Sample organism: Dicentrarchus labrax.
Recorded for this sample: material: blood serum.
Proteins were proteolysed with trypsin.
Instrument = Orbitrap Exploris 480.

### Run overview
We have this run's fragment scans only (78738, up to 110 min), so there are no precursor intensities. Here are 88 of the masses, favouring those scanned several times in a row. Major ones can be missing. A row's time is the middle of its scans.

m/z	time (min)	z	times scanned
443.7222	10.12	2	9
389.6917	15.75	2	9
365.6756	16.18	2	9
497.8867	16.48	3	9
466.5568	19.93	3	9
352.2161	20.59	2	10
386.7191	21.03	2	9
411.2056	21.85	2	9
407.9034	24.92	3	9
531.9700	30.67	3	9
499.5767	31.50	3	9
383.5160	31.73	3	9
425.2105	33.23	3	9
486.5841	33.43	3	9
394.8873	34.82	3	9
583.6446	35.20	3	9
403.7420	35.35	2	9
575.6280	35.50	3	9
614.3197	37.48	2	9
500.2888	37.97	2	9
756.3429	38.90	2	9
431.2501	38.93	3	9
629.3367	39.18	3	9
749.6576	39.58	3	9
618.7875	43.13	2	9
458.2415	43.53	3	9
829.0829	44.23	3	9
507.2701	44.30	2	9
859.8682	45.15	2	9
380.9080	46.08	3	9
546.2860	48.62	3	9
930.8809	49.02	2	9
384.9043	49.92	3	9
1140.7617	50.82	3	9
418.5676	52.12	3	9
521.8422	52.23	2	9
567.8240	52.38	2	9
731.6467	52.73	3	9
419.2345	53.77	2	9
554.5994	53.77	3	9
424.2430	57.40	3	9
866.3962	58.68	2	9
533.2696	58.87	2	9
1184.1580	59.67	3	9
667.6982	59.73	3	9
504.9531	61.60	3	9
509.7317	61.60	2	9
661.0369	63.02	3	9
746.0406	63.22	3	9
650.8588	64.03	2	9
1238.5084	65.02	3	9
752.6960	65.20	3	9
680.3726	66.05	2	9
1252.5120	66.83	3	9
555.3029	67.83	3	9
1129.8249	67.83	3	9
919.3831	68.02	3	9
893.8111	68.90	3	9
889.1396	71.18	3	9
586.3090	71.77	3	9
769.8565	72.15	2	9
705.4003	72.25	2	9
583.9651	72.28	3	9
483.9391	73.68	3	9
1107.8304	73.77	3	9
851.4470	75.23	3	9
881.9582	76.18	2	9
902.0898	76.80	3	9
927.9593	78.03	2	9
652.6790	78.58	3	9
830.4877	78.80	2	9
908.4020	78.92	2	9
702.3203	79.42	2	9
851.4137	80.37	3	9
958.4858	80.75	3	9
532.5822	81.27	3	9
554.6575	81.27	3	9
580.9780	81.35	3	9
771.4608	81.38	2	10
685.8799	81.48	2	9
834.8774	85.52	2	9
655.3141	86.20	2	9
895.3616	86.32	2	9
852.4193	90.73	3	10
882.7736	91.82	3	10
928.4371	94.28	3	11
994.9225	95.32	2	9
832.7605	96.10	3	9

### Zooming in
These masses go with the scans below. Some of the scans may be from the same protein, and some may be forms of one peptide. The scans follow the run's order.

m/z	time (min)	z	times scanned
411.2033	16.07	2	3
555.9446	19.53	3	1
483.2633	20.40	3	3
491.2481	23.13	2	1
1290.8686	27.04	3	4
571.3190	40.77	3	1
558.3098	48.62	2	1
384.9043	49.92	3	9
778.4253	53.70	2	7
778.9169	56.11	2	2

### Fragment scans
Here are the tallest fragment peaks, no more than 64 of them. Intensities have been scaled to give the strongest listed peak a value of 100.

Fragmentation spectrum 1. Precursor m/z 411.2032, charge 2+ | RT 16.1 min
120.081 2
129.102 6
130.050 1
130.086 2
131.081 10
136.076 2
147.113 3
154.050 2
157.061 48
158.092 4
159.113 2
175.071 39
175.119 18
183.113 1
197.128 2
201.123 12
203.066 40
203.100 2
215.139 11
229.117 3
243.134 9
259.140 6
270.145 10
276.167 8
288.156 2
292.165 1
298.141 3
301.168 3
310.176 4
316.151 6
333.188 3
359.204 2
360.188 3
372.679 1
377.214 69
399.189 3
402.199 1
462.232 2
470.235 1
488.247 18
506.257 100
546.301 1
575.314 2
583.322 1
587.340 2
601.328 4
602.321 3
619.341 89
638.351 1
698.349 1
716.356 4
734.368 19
Assigned peaks: y1 +R = 175.119, y2 +T = 276.167, y3 +T = 377.214, y4 +E = 506.257, y5 +L = 619.341, y5++ = 310.176, y6 +D = 734.368, b2 +SD = 203.066, b3 +L = 316.151, y1-NH3 = 158.092, y2-NH3 = 259.140, y3-H2O = 359.204, y3-NH3 = 360.188, y4-H2O = 488.247, y5-H2O = 601.328, y5-H2O++ = 301.168, y6-H2O = 716.356, b3-H2O = 298.141, a2 = 175.071, a3 = 288.156, parent-H2O++ = 402.199, DL-CO internal = 201.123, LE-CO internal = 215.139, DL internal = 229.117, LE internal = 243.134
Best match: SDLETTR
Conf.: 99%

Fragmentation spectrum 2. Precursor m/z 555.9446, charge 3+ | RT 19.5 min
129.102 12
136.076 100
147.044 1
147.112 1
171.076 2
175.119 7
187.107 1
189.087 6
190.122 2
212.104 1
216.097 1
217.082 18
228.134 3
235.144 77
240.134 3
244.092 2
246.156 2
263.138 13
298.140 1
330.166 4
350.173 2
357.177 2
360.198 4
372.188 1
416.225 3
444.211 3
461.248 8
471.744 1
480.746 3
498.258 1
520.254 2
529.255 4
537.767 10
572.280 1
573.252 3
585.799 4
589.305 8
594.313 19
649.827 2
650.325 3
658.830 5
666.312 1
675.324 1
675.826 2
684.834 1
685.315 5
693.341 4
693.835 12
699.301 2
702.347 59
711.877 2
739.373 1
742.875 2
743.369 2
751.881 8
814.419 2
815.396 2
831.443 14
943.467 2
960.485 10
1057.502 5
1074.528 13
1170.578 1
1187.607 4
Assigned peaks: y1 +R = 175.119, y2 +A = 246.156, y3 +N = 360.198, y4 +T = 461.248, y5 +Q = 589.305, y7 +KN = 831.443, y7++ = 416.225, y8 +E = 960.485, y8++ = 480.746, y9 +N = 1074.528, y9++ = 537.767, y10 +L = 1187.607, y10++ = 594.313, y11++ +E = 658.830, y12++ +S = 702.347, y13++ +V = 751.881, b2 +YV = 263.138, b3 +S = 350.173, y5-NH3 = 572.280, y7-NH3 = 814.419, y8-NH3 = 943.467, y8-H2O++ = 471.744, y9-NH3 = 1057.502, y9-NH3++ = 529.255, y10-NH3 = 1170.578, y10-NH3++ = 585.799, y11-H2O++ = 649.827, y12-H2O++ = 693.341, y12-NH3++ = 693.835, y13-H2O++ = 742.875, y13-NH3++ = 743.369, a2 = 235.144, VS internal = 187.107, SE-CO internal = 189.087, TN internal = 216.097, SE internal = 217.082, LN internal = 228.134, NE internal = 244.092, SEL internal = 330.166, ELN internal = 357.177, NEK internal = 372.188, SELN internal = 444.211, imm. Y = 136.076, y11-H2O++ isotope = 650.325
Best match: YVSELNEKNQTNAR
Conf.: 99%

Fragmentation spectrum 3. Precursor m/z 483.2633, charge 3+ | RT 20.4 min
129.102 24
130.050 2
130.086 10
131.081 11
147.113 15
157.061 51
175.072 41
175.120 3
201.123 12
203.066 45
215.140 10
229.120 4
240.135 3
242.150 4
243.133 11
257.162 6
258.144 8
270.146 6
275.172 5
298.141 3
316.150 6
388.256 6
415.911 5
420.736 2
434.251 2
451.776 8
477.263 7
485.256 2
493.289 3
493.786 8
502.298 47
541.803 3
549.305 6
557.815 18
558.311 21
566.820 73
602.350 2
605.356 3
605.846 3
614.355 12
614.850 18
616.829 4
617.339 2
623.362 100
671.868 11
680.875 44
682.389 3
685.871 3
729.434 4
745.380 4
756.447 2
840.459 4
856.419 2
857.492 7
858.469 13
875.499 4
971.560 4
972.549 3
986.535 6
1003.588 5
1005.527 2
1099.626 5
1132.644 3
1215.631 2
Relative to scan 1, this peptide measures about 626.38 Da heavier. Recurring here: scan 1's b2 and b3. Shifted by that mass, divided by the ion's charge: scan 1's y3 to 1003.588 (y8 here), y5++ to 623.362 (y10++ here).
Assigned peaks: y1 +K = 147.113, y2 +Q = 275.172, y3 +L = 388.256, y7++ = 451.776, y8 +T = 1003.588, y8++ = 502.298, y9++ +E = 566.820, y10++ +L = 623.362, y10+++ = 415.911, y11++ +D = 680.875, b2 +SD = 203.066, b3 +L = 316.150, y1-H2O = 129.102, y1-NH3 = 130.086, y2-H2O = 257.162, y2-NH3 = 258.144, y8-H2O++ = 493.289, y8-NH3++ = 493.786, y9-H2O++ = 557.815, y9-NH3++ = 558.311, y10-H2O++ = 614.355, y10-NH3++ = 614.850, y11-H2O++ = 671.868, b3-H2O = 298.141, a2 = 175.072, parent-H2O+++ = 477.263, DL-CO internal = 201.123, LE-CO internal = 215.140, DL internal = 229.120, LQ internal = 242.150, LE internal = 243.133
Best match: SDLETTRKELQK
Conf.: 99%

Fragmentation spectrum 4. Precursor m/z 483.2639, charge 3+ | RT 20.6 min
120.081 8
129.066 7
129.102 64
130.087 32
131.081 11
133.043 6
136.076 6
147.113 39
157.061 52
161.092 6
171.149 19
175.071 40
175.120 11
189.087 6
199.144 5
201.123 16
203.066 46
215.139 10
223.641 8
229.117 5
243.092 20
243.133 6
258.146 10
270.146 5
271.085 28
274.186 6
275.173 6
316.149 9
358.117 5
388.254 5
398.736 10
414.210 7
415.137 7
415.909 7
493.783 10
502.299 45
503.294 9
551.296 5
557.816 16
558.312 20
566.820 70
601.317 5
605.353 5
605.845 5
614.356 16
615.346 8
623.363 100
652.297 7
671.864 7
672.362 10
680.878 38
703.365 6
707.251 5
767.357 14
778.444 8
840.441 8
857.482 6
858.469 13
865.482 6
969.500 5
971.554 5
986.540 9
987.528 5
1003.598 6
Same precursor as scan 3 and at about the same time. The peaks in common include that scan's y2, y3, y8, y8++, y9++, y10++, y10+++ and y11++.
Assigned peaks: y1 +K = 147.113, y2 +Q = 275.173, y3 +L = 388.254, y8 = 1003.598, y8++ = 502.299, y9++ +E = 566.820, y10++ +L = 623.363, y10+++ = 415.909, y11++ +D = 680.878, b2 +SD = 203.066, b3 +L = 316.149, y1-H2O = 129.102, y1-NH3 = 130.087, y2-NH3 = 258.146, y8-NH3++ = 493.783, y9-H2O++ = 557.816, y9-NH3++ = 558.312, y10-H2O++ = 614.356, y11-H2O++ = 671.864, y11-NH3++ = 672.362, a2 = 175.071, DL-CO internal = 201.123, LE-CO internal = 215.139, DL internal = 229.117, LE internal = 243.133
Best match: SDLETTRKELQK
Conf.: 99%

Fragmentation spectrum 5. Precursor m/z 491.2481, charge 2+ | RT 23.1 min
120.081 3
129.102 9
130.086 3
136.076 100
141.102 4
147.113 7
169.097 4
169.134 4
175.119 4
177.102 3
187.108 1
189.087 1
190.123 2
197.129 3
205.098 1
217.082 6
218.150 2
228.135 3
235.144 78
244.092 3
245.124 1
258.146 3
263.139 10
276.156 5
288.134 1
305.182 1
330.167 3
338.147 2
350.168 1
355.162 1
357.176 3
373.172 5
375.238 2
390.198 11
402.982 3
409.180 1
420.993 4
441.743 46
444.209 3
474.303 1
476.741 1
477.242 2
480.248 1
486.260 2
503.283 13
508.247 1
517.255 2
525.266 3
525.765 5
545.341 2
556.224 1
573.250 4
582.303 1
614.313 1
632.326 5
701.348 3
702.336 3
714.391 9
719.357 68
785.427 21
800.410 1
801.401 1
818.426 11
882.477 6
Compared with scan 2, this peptide measures about 684.33 Da lighter. Recurring here: scan 2's b2 and b3. Shifted by that mass: that scan's y7 to 147.113 (y1 here), y8 to 276.156 (y2 here), y9 to 390.198 (y3 here), y10 to 503.283 (y4 here).
Assigned peaks: y1 +K = 147.113, y2 +E = 276.156, y3 +N = 390.198, y4 +L = 503.283, y5 +E = 632.326, y6 +S = 719.357, y7 +V = 818.426, b2 +YV = 263.139, b3 +S = 350.168, y1-H2O = 129.102, y1-NH3 = 130.086, y2-H2O = 258.146, y3-NH3 = 373.172, y4-NH3 = 486.260, y5-H2O = 614.313, y6-H2O = 701.348, y6-NH3 = 702.336, y7-H2O = 800.410, y7-NH3 = 801.401, a2 = 235.144, VS-H2O internal = 169.097, VS internal = 187.108, SE-CO internal = 189.087, SE internal = 217.082, LN internal = 228.135, NE internal = 244.092, SEL internal = 330.167, ELN internal = 357.176, SELN internal = 444.209, imm. Y = 136.076
Best match: YVSELNEK
Conf.: 99%

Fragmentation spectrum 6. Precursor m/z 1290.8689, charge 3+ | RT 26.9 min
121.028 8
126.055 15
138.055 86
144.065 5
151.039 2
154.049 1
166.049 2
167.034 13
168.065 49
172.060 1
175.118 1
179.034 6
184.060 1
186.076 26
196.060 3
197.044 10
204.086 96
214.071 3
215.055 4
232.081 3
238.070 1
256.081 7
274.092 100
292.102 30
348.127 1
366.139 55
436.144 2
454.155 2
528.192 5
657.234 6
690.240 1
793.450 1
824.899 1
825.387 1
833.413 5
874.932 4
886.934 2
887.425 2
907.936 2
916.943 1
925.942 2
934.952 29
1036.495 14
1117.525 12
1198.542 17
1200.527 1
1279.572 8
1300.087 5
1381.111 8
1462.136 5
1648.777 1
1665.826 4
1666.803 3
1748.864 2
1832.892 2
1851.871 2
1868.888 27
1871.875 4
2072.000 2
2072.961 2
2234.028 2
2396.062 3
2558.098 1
Assigned peaks: no ion series assigned
Best match: unknown

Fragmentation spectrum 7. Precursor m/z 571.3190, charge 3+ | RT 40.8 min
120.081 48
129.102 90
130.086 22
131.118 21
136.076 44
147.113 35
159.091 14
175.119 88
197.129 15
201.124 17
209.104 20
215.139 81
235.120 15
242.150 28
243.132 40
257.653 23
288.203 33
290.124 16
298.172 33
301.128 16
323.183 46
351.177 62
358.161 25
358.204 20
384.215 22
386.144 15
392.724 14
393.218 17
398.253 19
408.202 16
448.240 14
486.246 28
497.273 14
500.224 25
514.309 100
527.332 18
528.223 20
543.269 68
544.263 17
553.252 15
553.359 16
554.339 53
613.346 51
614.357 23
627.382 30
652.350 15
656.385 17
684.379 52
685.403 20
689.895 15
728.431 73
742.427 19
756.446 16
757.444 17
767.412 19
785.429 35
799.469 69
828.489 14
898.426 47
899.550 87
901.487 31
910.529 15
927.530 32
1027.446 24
Assigned peaks: y1 +R = 175.119, y2 +L = 288.203, y4++ +PE = 257.653, y5 +L = 627.382, y6 +T = 728.431, y7 +A = 799.469, y8 +Q = 927.530, b3 +RQL = 398.253, b5 +SQ = 613.346, b6 +A = 684.379, b7 +T = 785.429, b7++ = 393.218, y4-NH3 = 497.273, b5-H2O++ = 298.172, b7-H2O = 767.412, b7-H2O++ = 384.215, b8-H2O++ = 448.240, a6 = 656.385
Best match: RQLSQATQATLPELR
Conf.: 99%

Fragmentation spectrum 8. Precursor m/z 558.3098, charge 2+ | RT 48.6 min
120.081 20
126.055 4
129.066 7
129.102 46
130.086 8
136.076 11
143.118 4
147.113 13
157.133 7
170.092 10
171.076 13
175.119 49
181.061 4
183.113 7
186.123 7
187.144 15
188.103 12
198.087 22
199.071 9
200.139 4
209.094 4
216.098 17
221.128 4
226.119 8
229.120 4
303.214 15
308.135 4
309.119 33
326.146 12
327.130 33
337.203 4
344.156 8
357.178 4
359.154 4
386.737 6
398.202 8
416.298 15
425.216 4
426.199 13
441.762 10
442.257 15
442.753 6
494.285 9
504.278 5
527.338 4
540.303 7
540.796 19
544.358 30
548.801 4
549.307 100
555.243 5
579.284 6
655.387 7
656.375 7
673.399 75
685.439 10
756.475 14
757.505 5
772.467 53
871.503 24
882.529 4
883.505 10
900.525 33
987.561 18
Assigned peaks: y1 +R = 175.119, y2 +K = 303.214, y3 +L = 416.298, y4 +Q = 544.358, y5 +E = 673.399, y5++ = 337.203, y6 +V = 772.467, y6++ = 386.737, y7 +Q = 900.525, y8 +S = 987.561, y8++ = 494.285, b2 +QS = 216.098, b3 +Q = 344.156, y5-H2O = 655.387, y5-NH3 = 656.375, y7-NH3 = 883.505, y7-H2O++ = 441.762, y7-NH3++ = 442.257, b2-H2O = 198.087, b2-NH3 = 199.071, b3-H2O = 326.146, b3-NH3 = 327.130, b4-H2O = 425.216, b4-NH3 = 426.199, b5-NH3 = 555.243, a2 = 188.103, parent-H2O++ = 549.307, VE internal = 229.120, QVE internal = 357.178
Best match: QSQVEQLKR
Conf.: 99%

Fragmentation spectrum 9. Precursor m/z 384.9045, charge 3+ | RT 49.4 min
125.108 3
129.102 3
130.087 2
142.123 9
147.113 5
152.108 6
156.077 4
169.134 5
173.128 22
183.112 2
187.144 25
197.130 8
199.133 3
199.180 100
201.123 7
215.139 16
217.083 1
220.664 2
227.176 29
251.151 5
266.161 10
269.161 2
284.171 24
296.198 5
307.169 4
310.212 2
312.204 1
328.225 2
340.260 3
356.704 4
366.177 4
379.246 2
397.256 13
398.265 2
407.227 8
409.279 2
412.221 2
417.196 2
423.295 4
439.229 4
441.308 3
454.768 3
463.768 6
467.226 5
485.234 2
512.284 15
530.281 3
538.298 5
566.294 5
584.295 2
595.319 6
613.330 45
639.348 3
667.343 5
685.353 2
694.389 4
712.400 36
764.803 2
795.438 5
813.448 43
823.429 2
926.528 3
Assigned peaks: y1 +K = 147.113, y2 +H = 284.171, y3 +L = 397.256, y3++ = 199.133, y4 +D = 512.284, y5 +T = 613.330, y5++ = 307.169, y6 +V = 712.400, y6++ = 356.704, y7 +T = 813.448, y7++ = 407.227, y8 +L = 926.528, y8++ = 463.768, b2 +LI = 227.176, b3 +L = 340.260, b4 +T = 441.308, y1-H2O = 129.102, y1-NH3 = 130.087, y2-H2O = 266.161, y3-H2O = 379.246, y5-H2O = 595.319, y6-H2O = 694.389, y7-H2O = 795.438, y8-H2O++ = 454.768, b4-H2O = 423.295, a2 = 199.180, TV-CO internal = 173.128, TV-H2O internal = 183.112, LT-CO internal = 187.144, LT-H2O internal = 197.130, TV internal = 201.123, LT internal = 215.139, TD internal = 217.083, LH internal = 251.151, ILT-H2O internal = 310.212, ILT internal = 328.225, DLH internal = 366.177, TVTD internal = 417.196, TDLH internal = 467.226
Best match: LILTVTDLHK
Conf.: 99%

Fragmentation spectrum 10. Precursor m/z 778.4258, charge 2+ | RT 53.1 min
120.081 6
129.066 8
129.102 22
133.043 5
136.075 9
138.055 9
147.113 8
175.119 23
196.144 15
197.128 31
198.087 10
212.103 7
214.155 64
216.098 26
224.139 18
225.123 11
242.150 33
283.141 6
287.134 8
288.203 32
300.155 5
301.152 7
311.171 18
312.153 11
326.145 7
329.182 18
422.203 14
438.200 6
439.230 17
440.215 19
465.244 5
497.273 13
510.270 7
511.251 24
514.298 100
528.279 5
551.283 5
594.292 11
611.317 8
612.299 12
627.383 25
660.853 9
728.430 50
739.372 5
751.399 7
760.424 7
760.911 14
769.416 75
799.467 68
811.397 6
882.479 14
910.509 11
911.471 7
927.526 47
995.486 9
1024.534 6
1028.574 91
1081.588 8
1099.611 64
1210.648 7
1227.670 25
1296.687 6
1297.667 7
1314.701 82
Compared with scan 7, this peptide measures about 156.10 Da lighter. The peaks in common include scan 7's y1, y2, y5, y6, y7 and y8. Shifted by that mass: scan 7's b3 to 242.150 (b2 here), b6 to 528.279 (b5 here).
Assigned peaks: y1 +R = 175.119, y2 +L = 288.203, y4 +PE = 514.298, y5 +L = 627.383, y6 +T = 728.430, y7 +A = 799.467, y8 +Q = 927.526, y9 +T = 1028.574, y10 +A = 1099.611, y11 +Q = 1227.670, y12 +S = 1314.701, b2 +QL = 242.150, b3 +S = 329.182, b5 +QA = 528.279, y4-NH3 = 497.273, y11-NH3 = 1210.648, y12-H2O = 1296.687, y12-NH3 = 1297.667, b2-H2O = 224.139, b2-NH3 = 225.123, b3-H2O = 311.171, b3-NH3 = 312.153, b4-H2O = 439.230, b4-NH3 = 440.215, b5-H2O = 510.270, b5-NH3 = 511.251, b6-H2O = 611.317, b6-NH3 = 612.299, b7-H2O = 739.372, b8-NH3 = 811.397, b10-H2O = 1024.534, a2 = 214.155, parent-H2O++ = 769.416, SQ-H2O internal = 198.087, SQ internal = 216.098, QAT-H2O internal = 283.141, SQA internal = 287.134, QAT internal = 301.152
Best match: QLSQATQATLPELR
Conf.: 99%

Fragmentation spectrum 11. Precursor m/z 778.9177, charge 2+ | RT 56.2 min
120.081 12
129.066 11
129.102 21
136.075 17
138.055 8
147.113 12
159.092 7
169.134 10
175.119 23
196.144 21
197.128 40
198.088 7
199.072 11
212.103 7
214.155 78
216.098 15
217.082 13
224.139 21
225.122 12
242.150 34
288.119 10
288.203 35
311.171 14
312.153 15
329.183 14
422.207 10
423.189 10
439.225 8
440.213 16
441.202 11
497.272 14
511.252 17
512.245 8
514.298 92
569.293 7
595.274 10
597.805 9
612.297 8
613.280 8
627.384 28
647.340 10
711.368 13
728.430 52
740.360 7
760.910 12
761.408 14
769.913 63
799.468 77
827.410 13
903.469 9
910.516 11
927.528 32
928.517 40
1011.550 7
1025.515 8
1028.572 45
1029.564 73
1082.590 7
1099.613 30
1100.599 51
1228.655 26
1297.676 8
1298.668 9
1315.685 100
Relative to scan 10, this peptide measures about 0.98 Da heavier. The peaks in common include that scan's y2, y4, y5, y6, y7, y8, y9 and y10. Shifted by that mass: scan 10's y11 to 1228.655, y12 to 1315.685.
Assigned peaks: y1 +R = 175.119, y2 +L = 288.203, y4 +PE = 514.298, y5 +L = 627.384, y6 +T = 728.430, y7 +A = 799.468, y8 +Q = 927.528, y9 +T = 1028.572, y10 +A = 1099.613, y11 +Q[Deamidated] = 1228.655, y12 +S = 1315.685, b2 +QL = 242.150, b3 +S = 329.183, y4-NH3 = 497.272, y9-NH3 = 1011.550, y10-NH3 = 1082.590, y12-H2O = 1297.676, y12-NH3 = 1298.668, b2-H2O = 224.139, b2-NH3 = 225.122, b3-H2O = 311.171, b3-NH3 = 312.153, b4-H2O = 440.213, b4-NH3 = 441.202, b5-H2O = 511.252, b6-H2O = 612.297, b6-NH3 = 613.280, b7-H2O = 740.360, a2 = 214.155, parent-H2O++ = 769.913, SQ[Deamidated]-H2O internal = 199.072, SQ[Deamidated] internal = 217.082, SQ[Deamidated]A internal = 288.119
Best match: QLSQ[Deamidated]ATQATLPELR
Conf.: 90%
Also possible: QLSQATQ[Deamidated]ATLPELR (prob. 5%)
Too few site-determining ions to place the modification firmly.

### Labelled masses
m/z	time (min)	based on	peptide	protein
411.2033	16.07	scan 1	SDLETTR	si:ch211-14a17.10
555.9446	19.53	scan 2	YVSELNEKNQTNAR	si:ch211-14a17.10
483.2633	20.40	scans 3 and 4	SDLETTRKELQK	si:ch211-14a17.10
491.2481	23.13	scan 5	YVSELNEK	si:ch211-14a17.10
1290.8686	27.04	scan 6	unknown	-
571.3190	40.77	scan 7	RQLSQATQATLPELR	si:ch211-14a17.10
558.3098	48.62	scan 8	QSQVEQLKR	si:ch211-14a17.10
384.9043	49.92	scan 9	LILTVTDLHK	si:ch211-14a17.10
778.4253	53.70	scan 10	QLSQATQATLPELR	si:ch211-14a17.10
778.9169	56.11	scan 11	QLSQ[Deamidated]ATQATLPELR (site uncertain)	si:ch211-14a17.10

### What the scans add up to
- Scans 1, 2, 3, 4, 5, 7, 8, 9, 10 and 11: 8 peptides of B30.2/SPRY domain-containing protein (si:ch211-14a17.10, A0A8P4GA14). These scans cover residues 592-650 of its 1580 residues.